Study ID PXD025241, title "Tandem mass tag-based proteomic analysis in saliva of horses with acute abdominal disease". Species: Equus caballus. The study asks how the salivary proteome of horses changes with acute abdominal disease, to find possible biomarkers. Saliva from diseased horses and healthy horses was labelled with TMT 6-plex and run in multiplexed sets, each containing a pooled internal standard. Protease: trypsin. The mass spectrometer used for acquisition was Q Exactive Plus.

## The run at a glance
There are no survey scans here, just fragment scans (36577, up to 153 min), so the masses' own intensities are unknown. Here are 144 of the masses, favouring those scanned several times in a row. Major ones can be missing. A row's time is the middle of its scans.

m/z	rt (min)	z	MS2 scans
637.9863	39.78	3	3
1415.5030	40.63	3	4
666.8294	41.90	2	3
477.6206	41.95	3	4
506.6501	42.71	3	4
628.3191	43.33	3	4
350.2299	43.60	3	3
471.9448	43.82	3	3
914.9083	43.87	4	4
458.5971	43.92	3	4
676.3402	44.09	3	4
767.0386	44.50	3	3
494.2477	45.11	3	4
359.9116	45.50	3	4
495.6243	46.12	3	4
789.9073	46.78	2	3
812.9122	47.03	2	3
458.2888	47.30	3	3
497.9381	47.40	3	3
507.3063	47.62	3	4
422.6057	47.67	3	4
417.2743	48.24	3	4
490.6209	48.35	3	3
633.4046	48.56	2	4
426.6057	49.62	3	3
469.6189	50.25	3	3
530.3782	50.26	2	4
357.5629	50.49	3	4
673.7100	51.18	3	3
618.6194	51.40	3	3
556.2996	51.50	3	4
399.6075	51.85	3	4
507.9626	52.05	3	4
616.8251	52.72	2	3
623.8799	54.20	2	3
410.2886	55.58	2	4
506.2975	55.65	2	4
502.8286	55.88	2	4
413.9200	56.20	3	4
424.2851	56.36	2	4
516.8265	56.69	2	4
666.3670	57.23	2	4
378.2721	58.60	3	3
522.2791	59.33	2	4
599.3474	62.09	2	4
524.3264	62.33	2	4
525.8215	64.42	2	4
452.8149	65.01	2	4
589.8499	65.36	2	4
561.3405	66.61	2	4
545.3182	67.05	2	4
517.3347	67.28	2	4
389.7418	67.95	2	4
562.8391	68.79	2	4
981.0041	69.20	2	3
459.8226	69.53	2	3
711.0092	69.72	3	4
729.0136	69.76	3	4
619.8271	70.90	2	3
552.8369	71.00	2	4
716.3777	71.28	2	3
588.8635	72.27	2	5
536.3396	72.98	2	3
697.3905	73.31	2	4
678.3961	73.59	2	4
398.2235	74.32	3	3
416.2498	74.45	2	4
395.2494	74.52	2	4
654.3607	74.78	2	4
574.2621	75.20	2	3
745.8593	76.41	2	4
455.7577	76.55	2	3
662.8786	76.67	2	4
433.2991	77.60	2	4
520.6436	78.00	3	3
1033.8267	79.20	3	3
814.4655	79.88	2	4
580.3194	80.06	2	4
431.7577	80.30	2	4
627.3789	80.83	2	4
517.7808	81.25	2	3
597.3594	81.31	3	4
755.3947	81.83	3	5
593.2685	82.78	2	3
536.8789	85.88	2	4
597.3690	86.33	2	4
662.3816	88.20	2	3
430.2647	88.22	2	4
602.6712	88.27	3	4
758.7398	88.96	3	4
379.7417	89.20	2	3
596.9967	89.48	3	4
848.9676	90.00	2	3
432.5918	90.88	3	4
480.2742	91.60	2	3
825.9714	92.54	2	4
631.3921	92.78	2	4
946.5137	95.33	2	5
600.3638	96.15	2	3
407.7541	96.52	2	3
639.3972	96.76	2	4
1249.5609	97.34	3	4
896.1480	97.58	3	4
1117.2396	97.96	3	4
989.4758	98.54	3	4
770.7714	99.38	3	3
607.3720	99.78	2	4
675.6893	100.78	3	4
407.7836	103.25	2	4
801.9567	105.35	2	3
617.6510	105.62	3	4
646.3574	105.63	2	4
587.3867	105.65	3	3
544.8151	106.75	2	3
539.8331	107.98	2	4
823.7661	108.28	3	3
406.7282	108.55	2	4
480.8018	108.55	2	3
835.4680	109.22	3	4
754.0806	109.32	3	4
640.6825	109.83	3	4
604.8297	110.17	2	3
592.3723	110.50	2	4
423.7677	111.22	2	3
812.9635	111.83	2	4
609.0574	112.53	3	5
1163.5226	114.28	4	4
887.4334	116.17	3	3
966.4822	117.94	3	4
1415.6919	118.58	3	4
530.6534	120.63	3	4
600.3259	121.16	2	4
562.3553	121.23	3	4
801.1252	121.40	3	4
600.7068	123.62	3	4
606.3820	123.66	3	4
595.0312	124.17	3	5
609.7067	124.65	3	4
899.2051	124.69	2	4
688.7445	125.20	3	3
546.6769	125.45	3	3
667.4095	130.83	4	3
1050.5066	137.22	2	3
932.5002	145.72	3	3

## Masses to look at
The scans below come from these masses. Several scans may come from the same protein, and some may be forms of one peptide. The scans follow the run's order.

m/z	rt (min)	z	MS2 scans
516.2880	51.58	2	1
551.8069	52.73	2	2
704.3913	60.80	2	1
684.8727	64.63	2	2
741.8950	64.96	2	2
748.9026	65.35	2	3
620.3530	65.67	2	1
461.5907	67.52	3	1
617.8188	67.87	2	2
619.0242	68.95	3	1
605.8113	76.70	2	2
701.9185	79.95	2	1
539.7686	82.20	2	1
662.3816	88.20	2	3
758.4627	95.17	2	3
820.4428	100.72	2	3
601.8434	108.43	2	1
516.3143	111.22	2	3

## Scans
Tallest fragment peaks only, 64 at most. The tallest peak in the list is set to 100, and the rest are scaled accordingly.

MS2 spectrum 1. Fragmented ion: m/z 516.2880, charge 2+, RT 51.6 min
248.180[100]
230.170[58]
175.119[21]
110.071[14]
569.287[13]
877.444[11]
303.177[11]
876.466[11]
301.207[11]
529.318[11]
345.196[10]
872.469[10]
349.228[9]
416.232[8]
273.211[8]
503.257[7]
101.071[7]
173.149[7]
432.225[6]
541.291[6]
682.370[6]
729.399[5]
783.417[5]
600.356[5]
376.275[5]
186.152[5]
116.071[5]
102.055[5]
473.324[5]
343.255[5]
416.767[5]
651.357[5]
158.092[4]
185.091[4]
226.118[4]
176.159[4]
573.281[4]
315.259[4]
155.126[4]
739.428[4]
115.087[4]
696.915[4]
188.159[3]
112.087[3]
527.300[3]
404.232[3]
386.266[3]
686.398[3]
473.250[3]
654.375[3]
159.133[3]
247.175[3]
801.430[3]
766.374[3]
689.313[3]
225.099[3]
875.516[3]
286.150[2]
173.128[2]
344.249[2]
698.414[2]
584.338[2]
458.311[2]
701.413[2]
Putative peptide: [TMT6plex]-IADAEQR
How sure: highly likely
Other candidates: -
Ion assignments:
  101.07 Imm-Q
  102.06 Imm-E
  112.09 Imm-R-NH3
  158.09 y1-NH3
  175.12 y1
  230.17 intact tag
  286.15 y2-NH3
  303.18 y2
  315.26 a1
  343.26 b1
  432.23 y3
  503.26 y4
  529.32 b3
  600.36 b4
  689.31 y6
  729.40 b5

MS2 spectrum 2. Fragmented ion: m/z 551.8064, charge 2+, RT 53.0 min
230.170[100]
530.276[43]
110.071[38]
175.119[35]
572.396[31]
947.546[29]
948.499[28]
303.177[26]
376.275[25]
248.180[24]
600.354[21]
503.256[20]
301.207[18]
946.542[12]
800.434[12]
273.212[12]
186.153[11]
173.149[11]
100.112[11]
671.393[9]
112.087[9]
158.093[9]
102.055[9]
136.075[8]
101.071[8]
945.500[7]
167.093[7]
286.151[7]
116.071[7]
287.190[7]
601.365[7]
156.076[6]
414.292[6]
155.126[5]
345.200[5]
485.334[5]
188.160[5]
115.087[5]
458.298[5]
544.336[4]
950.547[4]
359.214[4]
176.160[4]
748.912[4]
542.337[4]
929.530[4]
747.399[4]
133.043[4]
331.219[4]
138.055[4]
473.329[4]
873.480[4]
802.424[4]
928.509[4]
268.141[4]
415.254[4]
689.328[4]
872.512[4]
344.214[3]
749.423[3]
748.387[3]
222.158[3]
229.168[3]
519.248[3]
Compared with scan 1, the neutral mass is about 71.04 Da heavier. The peaks in common include scan 1's y1, y2, y4 and y6. Shifted by that mass: that scan's b1 to 414.29 (b2 here), b3 to 600.35 (b4 here), b4 to 671.39 (b5 here), b5 to 800.43 (b6 here).
Putative peptide: [TMT6plex]-AIADAEQR
How sure: almost certain
Other candidates: -
Ion assignments:
  101.07 Imm-Q
  102.06 Imm-E
  112.09 Imm-R-NH3
  158.09 y1-NH3
  175.12 y1
  230.17 intact tag
  273.21 a1
  286.15 y2-NH3
  301.21 b1
  303.18 y2
  414.29 b2
  485.33 b3
  503.26 y4
  600.35 b4
  671.39 b5
  689.33 y6
  800.43 b6

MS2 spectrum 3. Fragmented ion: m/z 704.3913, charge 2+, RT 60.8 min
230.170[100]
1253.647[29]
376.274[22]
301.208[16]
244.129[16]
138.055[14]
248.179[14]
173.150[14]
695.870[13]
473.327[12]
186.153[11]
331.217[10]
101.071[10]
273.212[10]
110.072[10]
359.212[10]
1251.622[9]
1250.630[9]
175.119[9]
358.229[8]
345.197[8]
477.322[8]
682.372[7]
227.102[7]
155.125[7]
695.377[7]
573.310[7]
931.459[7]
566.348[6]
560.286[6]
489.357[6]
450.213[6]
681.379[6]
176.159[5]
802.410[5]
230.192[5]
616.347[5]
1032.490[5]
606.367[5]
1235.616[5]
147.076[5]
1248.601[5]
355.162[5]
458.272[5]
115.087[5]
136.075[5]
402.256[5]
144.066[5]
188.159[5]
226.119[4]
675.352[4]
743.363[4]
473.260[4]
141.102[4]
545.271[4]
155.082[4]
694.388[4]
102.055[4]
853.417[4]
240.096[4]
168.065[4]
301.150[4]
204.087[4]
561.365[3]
Putative peptide: [TMT6plex]-ENSLEETK[TMT6plex]
How sure: almost certain
Other candidates: -
Ion assignments:
  102.06 Imm-E
  230.17 intact tag
  331.22 a1
  359.21 b1
  376.27 y1
  473.26 b2
  477.32 y2
  560.29 b3
  606.37 y3
  695.38 precursor-H2O++
  695.87 precursor-NH3++
  802.41 b5
  931.46 b6
  1032.49 b7

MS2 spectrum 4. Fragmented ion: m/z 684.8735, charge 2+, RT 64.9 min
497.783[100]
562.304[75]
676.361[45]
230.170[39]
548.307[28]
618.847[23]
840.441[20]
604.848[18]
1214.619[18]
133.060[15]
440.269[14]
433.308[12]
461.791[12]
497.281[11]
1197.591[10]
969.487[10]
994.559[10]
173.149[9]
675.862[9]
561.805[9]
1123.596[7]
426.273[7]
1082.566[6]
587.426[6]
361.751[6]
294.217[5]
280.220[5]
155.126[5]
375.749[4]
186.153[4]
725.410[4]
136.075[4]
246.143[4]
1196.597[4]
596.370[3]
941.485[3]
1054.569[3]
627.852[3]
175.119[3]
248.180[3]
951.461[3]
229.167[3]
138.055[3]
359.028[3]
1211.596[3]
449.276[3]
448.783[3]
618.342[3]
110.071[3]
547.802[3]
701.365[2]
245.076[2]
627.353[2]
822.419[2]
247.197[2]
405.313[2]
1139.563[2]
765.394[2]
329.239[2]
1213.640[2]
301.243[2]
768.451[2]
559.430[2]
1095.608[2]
Putative peptide: [TMT6plex]-K[TMT6plex]YEDEIN
How sure: more likely than not
Other candidates: -
Ion assignments:
  133.06 y1
  136.08 Imm-Y
  230.17 intact tag
  245.08 internal-ED
  246.14 y2
  497.78 b4++
  559.43 a1
  562.30 b5++
  587.43 b1
  618.85 b6++
  675.86 precursor-H2O++
  676.36 precursor-NH3++
  994.56 b4
  1095.61 a5
  1123.60 b5

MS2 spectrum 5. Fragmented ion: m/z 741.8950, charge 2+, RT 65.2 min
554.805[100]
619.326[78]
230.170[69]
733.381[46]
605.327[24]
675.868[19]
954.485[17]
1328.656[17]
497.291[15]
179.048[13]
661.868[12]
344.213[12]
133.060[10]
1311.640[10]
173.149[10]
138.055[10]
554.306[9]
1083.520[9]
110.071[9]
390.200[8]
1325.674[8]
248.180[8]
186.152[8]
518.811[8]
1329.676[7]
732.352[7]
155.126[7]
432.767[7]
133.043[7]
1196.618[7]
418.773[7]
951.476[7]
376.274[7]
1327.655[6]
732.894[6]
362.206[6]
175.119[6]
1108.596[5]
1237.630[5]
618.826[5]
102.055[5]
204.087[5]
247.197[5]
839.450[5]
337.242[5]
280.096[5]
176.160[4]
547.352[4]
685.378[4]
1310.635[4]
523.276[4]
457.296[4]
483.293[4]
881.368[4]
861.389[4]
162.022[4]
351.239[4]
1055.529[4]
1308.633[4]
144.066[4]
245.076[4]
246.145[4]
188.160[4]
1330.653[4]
Putative peptide: [TMT6plex]-NK[TMT6plex]YEDEIN
How sure: highly likely
Other candidates: -
Ion assignments:
  102.06 Imm-E
  133.06 y1
  230.17 intact tag
  245.08 internal-ED
  246.15 y2
  344.21 b1
  497.29 b4++
  554.81 b5++
  619.33 b6++
  675.87 b7++
  732.89 precursor-H2O++
  733.38 precursor-NH3++
  1108.60 b5

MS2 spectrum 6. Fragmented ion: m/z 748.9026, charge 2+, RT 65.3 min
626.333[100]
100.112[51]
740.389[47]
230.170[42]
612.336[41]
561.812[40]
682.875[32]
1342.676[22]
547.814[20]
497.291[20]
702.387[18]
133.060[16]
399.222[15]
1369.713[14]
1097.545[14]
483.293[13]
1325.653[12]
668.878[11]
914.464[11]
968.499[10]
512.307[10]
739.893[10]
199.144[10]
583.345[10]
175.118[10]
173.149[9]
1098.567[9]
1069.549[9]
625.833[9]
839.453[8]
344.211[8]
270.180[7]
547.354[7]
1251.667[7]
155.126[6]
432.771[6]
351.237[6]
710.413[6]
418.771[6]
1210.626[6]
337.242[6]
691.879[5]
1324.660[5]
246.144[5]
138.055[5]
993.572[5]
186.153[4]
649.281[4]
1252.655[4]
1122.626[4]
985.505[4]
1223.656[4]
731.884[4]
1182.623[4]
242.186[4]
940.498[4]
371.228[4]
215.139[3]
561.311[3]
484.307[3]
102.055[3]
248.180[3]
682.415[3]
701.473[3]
Putative peptide: [TMT6plex]-NK[TMT6plex]YEEEIN
How sure: almost certain
Other candidates: -
Ion assignments:
  102.06 Imm-E
  133.06 y1
  230.17 intact tag
  246.14 y2
  344.21 b1
  497.29 b4++
  561.81 b5++
  626.33 b6++
  682.88 b7++
  701.47 b2
  739.89 precursor-H2O++
  740.39 precursor-NH3++
  993.57 b4
  1122.63 b5
  1223.66 a6
  1251.67 b6

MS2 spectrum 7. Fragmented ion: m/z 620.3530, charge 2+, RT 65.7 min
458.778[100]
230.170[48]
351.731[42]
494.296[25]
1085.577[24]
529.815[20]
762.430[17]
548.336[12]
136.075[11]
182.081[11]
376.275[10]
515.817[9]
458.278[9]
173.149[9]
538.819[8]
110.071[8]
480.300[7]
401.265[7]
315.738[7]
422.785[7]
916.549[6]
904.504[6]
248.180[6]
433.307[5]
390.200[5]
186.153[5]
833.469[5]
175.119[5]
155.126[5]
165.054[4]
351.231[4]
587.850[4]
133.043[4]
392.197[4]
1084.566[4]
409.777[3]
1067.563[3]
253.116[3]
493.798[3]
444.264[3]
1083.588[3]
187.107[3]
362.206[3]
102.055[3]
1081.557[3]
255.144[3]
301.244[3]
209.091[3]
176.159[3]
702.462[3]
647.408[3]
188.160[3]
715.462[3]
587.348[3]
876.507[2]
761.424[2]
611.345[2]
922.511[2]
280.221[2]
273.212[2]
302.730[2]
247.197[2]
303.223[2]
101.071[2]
Putative peptide: [TMT6plex]-K[TMT6plex]DVDAAY
How sure: highly likely
Other candidates: -
Ion assignments:
  136.08 Imm-Y
  182.08 y1
  230.17 intact tag
  253.12 y2
  458.78 b4++
  494.30 b5++
  529.82 b6++
  611.35 precursor-H2O++
  916.55 b4

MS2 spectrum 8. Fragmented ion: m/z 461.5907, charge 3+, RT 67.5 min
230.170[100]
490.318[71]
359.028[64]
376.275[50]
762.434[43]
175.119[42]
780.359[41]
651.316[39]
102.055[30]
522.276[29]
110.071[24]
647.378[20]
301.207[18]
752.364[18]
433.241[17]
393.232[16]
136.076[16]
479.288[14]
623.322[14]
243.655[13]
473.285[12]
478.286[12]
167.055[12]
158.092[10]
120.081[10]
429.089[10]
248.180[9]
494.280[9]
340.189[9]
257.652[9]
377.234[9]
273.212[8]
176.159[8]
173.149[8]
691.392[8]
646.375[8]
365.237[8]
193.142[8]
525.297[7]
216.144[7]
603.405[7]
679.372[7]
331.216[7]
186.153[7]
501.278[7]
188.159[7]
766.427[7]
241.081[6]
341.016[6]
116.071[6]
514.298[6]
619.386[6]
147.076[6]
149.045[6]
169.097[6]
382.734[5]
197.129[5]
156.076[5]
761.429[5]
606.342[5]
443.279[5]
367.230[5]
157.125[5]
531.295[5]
Putative peptide: [TMT6plex]-YEEEINK[TMT6plex]
How sure: almost certain
Other candidates: -
Ion assignments:
  102.06 Imm-E
  136.08 Imm-Y
  230.17 intact tag
  365.24 a1
  376.28 y1
  393.23 b1
  490.32 y2
  494.28 a2
  522.28 b2
  603.41 y3
  623.32 a3
  651.32 b3
  752.36 a4
  780.36 b4

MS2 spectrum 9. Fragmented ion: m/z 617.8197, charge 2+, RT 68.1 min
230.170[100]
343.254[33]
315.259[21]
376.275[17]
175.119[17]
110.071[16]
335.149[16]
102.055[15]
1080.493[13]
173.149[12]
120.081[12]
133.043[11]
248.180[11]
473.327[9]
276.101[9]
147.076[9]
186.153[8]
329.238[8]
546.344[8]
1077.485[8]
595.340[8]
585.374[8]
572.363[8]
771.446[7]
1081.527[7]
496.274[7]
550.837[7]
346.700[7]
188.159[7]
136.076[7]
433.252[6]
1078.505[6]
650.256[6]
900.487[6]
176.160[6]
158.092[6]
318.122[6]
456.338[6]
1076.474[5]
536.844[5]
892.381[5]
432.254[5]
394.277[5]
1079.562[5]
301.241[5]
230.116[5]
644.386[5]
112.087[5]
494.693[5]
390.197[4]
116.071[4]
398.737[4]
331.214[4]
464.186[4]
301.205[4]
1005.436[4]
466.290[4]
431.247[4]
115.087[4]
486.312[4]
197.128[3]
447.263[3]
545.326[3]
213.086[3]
Putative peptide: [TMT6plex]-LLEGEEC[Carbamidomethyl]R
How sure: almost certain
Other candidates: -
Ion assignments:
  102.06 Imm-E
  112.09 Imm-R-NH3
  133.04 Imm-C(cam)
  158.09 y1-NH3
  175.12 y1
  230.17 intact tag
  315.26 a1
  318.12 y2-NH3
  335.15 y2
  343.25 b1
  456.34 b2
  650.26 y5
  771.45 b5
  892.38 y7
  900.49 b6

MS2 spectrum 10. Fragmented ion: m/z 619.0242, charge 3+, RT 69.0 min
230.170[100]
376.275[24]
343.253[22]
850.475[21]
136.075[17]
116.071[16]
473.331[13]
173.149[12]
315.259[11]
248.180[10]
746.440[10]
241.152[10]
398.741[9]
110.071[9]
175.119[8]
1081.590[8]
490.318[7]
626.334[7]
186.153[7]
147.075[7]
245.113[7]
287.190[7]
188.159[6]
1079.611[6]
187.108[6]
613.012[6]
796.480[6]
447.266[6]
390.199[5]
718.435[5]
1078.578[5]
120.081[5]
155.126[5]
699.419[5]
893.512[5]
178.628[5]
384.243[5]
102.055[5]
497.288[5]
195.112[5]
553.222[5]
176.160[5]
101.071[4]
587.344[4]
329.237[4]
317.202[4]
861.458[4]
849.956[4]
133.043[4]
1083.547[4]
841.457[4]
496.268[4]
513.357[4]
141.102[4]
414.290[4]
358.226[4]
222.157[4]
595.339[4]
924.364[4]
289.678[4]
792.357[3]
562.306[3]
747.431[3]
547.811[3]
Putative peptide: [TMT6plex]-NK[TMT6plex]YEEEINK[TMT6plex] isolated at M+1
How sure: about even
Other candidates: -
Ion assignments:
  102.06 Imm-E
  136.08 Imm-Y
  230.17 intact tag
  376.28 y1
  490.32 y2
  497.29 b4++
  613.01 precursor-NH3+++
  626.33 b6++
  747.43 y8-NH3++

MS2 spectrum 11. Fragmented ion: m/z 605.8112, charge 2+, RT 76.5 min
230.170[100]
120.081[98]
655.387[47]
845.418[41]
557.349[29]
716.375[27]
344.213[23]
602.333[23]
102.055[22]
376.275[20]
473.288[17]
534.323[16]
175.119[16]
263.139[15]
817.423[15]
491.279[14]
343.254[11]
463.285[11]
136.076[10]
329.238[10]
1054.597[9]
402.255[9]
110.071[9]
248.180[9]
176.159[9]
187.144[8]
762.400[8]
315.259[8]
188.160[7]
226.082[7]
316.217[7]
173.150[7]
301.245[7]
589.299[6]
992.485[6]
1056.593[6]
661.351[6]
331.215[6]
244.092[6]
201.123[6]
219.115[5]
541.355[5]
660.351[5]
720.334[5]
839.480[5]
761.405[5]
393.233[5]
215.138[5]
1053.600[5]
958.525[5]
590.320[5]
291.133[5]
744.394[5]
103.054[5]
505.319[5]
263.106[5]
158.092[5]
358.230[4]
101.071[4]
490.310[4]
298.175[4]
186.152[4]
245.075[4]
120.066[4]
Putative peptide: [TMT6plex]-TAAENEFVT
How sure: almost certain
Other candidates: -
Ion assignments:
  102.06 y1-H2O
  120.07 y1
  120.08 Imm-F
  201.12 y2-H2O
  230.17 intact tag
  331.22 b1
  402.26 b2
  473.29 b3
  602.33 b4
  716.38 b5
  817.42 a6
  845.42 b6
  992.49 b7

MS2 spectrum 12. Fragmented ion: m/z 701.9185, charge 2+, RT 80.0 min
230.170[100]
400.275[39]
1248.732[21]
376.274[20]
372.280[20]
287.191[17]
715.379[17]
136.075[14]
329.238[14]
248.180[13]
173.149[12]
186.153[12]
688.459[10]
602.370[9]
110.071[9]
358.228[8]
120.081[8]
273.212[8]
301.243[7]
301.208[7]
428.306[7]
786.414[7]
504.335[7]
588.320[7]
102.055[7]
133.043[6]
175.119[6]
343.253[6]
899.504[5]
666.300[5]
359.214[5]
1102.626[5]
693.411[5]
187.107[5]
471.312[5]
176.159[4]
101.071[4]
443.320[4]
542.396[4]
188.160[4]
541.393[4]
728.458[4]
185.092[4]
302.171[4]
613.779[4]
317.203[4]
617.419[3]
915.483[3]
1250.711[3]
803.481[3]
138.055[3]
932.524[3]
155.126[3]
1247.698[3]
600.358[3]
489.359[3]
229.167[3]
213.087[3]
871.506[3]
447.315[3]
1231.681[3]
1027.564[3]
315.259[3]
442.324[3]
Putative peptide: [TMT6plex]-AGLEDALQK[TMT6plex]
How sure: almost certain
Other candidates: -
Ion assignments:
  101.07 Imm-Q
  102.06 Imm-E
  230.17 intact tag
  273.21 a1
  301.21 b1
  358.23 b2
  376.27 y1
  443.32 a3
  471.31 b3
  504.34 y2
  600.36 b4
  617.42 y3
  688.46 y4
  693.41 precursor-NH3++
  715.38 b5
  786.41 b6
  803.48 y5
  871.51 a7
  899.50 b7
  915.48 y6-NH3
  932.52 y6
  1027.56 b8
  1102.63 y8

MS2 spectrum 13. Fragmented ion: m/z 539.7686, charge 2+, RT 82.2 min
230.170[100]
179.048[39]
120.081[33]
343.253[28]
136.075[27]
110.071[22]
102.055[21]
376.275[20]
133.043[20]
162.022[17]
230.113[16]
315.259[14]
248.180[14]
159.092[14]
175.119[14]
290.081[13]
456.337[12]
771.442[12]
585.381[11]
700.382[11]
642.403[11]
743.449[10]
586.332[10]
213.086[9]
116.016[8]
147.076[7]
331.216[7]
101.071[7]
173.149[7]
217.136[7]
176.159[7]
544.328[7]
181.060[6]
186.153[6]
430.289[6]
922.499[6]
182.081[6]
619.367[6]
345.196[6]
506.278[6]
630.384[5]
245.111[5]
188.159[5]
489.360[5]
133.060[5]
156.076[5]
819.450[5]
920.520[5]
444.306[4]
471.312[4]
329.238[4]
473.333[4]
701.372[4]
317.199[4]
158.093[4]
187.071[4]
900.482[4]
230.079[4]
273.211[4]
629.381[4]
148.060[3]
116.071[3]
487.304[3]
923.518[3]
Relative to scan 9, this peptide measures about 156.10 Da lighter. Recurring here: that scan's b1, b2, b5 and b6. Shifted by that mass: that scan's y2 to 179.05 (y1 here).
Putative peptide: [TMT6plex]-LLEGEEC[Carbamidomethyl]
How sure: almost certain
Other candidates: -
Ion assignments:
  102.06 Imm-E
  133.04 Imm-C(cam)
  179.05 y1
  230.17 intact tag
  290.08 y2-H2O
  315.26 a1
  343.25 b1
  456.34 b2
  585.38 b3
  642.40 b4
  743.45 a5
  771.44 b5
  900.48 b6

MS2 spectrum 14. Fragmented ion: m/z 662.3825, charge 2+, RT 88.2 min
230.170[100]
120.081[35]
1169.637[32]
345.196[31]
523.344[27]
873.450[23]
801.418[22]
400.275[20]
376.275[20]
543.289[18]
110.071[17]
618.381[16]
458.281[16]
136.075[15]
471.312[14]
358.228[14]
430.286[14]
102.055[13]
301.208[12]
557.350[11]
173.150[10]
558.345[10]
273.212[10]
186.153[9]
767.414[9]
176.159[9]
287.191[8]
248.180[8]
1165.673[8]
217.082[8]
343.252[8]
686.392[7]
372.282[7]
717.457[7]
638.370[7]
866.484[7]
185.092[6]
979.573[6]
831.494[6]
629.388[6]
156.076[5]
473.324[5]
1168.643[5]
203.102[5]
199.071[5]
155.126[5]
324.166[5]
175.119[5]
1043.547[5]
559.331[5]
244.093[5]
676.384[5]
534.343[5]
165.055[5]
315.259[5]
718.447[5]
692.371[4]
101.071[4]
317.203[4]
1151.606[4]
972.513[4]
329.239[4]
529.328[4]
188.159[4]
Putative peptide: [TMT6plex]-DLVEDFK[TMT6plex]
How sure: almost certain
Other candidates: -
Ion assignments:
  102.06 Imm-E
  120.08 Imm-F
  230.17 intact tag
  317.20 a1
  345.20 b1
  376.28 y1
  430.29 a2
  458.28 b2
  523.34 y2
  557.35 b3
  638.37 y3
  686.39 b4
  767.41 y4
  801.42 b5
  866.48 y5
  979.57 y6

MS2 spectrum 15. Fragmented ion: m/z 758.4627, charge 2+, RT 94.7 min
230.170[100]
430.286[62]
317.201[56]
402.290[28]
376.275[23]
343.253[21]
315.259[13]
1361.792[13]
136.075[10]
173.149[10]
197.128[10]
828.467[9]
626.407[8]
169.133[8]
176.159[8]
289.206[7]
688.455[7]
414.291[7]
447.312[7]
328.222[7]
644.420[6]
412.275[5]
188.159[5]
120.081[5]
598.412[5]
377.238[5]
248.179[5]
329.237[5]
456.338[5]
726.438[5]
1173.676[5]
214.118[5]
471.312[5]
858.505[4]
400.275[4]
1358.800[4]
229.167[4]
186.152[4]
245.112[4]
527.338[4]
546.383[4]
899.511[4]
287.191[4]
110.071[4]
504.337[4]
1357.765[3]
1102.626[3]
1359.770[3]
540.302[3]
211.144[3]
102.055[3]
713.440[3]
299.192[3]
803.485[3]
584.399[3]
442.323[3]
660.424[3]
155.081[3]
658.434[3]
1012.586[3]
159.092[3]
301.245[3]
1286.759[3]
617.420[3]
Compared with scan 12, this peptide measures about 113.09 Da heavier. Shared peaks include that scan's y1, y2, y3, y4, y5 and y8. Shifted by that mass: scan 12's b1 to 414.29 (b2 here), b2 to 471.31 (b3 here), b3 to 584.40 (b4 here), b4 to 713.44 (b5 here), b5 to 828.47 (b6 here).
Putative peptide: [TMT6plex]-LAGLEDALQK[TMT6plex]
How sure: almost certain
Other candidates: -
Ion assignments:
  102.06 Imm-E
  230.17 intact tag
  315.26 a1
  343.25 b1
  376.28 y1
  414.29 b2
  471.31 b3
  504.34 y2
  584.40 b4
  617.42 y3
  688.46 y4
  713.44 b5
  803.49 y5
  828.47 b6
  899.51 b7
  1012.59 b8
  1102.63 y8
  1173.68 y9

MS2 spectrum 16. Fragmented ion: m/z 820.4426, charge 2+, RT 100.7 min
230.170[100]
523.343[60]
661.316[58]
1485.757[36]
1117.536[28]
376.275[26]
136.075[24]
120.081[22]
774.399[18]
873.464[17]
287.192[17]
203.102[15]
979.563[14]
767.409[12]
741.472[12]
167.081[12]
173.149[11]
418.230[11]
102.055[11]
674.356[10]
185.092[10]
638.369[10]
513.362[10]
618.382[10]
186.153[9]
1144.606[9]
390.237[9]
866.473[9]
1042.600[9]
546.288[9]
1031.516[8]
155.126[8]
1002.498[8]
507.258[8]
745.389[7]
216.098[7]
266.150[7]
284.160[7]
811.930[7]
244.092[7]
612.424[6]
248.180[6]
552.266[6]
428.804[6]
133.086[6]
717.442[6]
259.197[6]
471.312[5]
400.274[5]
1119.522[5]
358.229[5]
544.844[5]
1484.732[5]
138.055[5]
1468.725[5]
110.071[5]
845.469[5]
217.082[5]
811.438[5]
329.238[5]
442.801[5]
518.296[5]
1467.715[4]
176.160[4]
Compared with scan 14, this peptide measures about 316.12 Da heavier. Recurring here: that scan's y1, y2, y3, y4, y5 and y6. Moved by the same mass: that scan's b1 to 661.32 (b4 here), b2 to 774.40 (b5 here), b3 to 873.46 (b6 here), b4 to 1002.50 (b7 here), b5 to 1117.54 (b8 here).
Putative peptide: [TMT6plex]-GMQDLVEDFK[TMT6plex]
How sure: almost certain
Other candidates: -
Ion assignments:
  102.06 Imm-E
  120.08 Imm-F
  216.10 internal-QD-CO
  230.17 intact tag
  244.09 internal-QD
  259.20 a1
  287.19 b1
  376.28 y1
  390.24 a2
  418.23 b2
  518.30 a3
  523.34 y2
  546.29 b3
  638.37 y3
  661.32 b4
  767.41 y4
  774.40 b5
  811.44 precursor-H2O++
  811.93 precursor-NH3++
  845.47 a6
  866.47 y5
  873.46 b6
  979.56 y6
  1002.50 b7
  1117.54 b8

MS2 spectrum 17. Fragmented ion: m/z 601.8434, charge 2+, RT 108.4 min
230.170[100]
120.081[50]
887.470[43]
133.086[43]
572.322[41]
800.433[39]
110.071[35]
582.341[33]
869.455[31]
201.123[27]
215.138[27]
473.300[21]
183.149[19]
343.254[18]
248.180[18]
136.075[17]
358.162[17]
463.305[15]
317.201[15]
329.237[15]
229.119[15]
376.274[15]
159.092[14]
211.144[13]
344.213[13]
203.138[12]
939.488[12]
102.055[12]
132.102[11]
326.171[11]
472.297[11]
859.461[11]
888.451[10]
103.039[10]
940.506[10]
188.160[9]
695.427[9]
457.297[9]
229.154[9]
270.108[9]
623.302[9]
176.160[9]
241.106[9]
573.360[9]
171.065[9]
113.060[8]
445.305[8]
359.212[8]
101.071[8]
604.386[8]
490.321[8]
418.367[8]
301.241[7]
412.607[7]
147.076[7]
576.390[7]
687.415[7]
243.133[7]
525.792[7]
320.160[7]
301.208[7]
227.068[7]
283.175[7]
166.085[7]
Putative peptide: [TMT6plex]-NLDLDSIIA
How sure: almost certain
Other candidates: -
Ion assignments:
  203.14 y2
  230.17 intact tag
  344.21 b1
  457.30 b2
  572.32 b3
  800.43 b5
  859.46 y8
  869.46 b6-H2O
  887.47 b6

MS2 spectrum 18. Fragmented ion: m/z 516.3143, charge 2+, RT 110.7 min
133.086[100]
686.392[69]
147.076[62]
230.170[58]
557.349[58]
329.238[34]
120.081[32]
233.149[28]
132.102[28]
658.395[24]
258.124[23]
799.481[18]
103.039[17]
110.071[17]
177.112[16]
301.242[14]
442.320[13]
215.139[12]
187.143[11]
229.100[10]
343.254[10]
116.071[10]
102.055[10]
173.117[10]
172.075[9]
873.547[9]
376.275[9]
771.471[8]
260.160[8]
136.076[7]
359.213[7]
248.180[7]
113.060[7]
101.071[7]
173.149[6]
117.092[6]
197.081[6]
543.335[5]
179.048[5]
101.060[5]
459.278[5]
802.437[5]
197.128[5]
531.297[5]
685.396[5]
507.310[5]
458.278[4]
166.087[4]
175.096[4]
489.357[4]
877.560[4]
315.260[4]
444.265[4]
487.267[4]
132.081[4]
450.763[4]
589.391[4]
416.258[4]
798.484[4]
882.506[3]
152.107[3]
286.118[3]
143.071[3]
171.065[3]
Putative peptide: [TMT6plex]-VLDELTL
How sure: highly likely
Other candidates: [TMT6plex]-VLDEITL (less likely)
Ion assignments under the best match:
  102.06 Imm-E
  132.10 y1
  215.14 y2-H2O
  230.17 intact tag
  233.15 y2
  301.24 a1
  329.24 b1
  442.32 b2
  507.31 precursor-H2O++
  557.35 b3
  658.40 a4
  686.39 b4
  799.48 b5
  882.51 b6-H2O

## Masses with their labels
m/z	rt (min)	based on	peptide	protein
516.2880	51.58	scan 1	[TMT6plex]-IADAEQR	IF rod domain-containing protein (F7D281)
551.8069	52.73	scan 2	[TMT6plex]-AIADAEQR	IF rod domain-containing protein (F7D281)
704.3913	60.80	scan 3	[TMT6plex]-ENSLEETK[TMT6plex]	KRT14 of Homo sapiens (or a close relative), a contaminant
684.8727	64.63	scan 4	[TMT6plex]-K[TMT6plex]YEDEIN (uncertain)	KRT6A of Homo sapiens (or a close relative), a contaminant, if the peptide is right
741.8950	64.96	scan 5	[TMT6plex]-NK[TMT6plex]YEDEIN	KRT6A of Homo sapiens (or a close relative), a contaminant
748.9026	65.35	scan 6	[TMT6plex]-NK[TMT6plex]YEEEIN	IF rod domain-containing protein (F7D281)
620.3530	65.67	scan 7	[TMT6plex]-K[TMT6plex]DVDAAY	IF rod domain-containing protein (F7D281)
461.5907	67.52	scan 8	[TMT6plex]-YEEEINK[TMT6plex]	IF rod domain-containing protein (F7D281)
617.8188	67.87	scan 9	[TMT6plex]-LLEGEEC[Carbamidomethyl]R	IF rod domain-containing protein (F7D281)
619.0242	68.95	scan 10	[TMT6plex]-NK[TMT6plex]YEEEINK[TMT6plex] isolated at M+1 (uncertain)	IF rod domain-containing protein (F7D281), if the peptide is right
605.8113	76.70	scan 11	[TMT6plex]-TAAENEFVT	IF rod domain-containing protein (F7D281)
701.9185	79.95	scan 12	[TMT6plex]-AGLEDALQK[TMT6plex]	IF rod domain-containing protein (F7D281)
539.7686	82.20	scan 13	[TMT6plex]-LLEGEEC[Carbamidomethyl]	IF rod domain-containing protein (F7D281)
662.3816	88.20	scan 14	[TMT6plex]-DLVEDFK[TMT6plex]	IF rod domain-containing protein (F7D281)
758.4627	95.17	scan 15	[TMT6plex]-LAGLEDALQK[TMT6plex]	IF rod domain-containing protein (F7D281)
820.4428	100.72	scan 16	[TMT6plex]-GMQDLVEDFK[TMT6plex]	IF rod domain-containing protein (F7D281)
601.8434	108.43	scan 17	[TMT6plex]-NLDLDSIIA	KRT6A of Homo sapiens (or a close relative), a contaminant
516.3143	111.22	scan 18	[TMT6plex]-VLDELTL	KRT14 of Homo sapiens (or a close relative), a contaminant

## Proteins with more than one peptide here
- Scans 1, 2, 6, 7, 8, 9, 11, 12, 13, 14, 15 and 16: 12 peptides of IF rod domain-containing protein (F7D281). These scans cover residues 262-280, 282-290, 293-299, 429-436, 448-457 and 489-496 of its 595 residues. Scan 10 may belong here too.
- Scans 3 and 18: 2 peptides of Keratin, type I cytoskeletal 14 (KRT14, P02533, Homo sapiens), a common contaminant. These scans cover residues 224-230 and 356-363 of its 472 residues.
- Scans 5 and 17: 2 peptides of Keratin, type II cytoskeletal 6A (KRT6A, P02538, Homo sapiens), a common contaminant. These scans cover residues 251-258 and 327-335 of its 564 residues. Scan 4 may belong here too.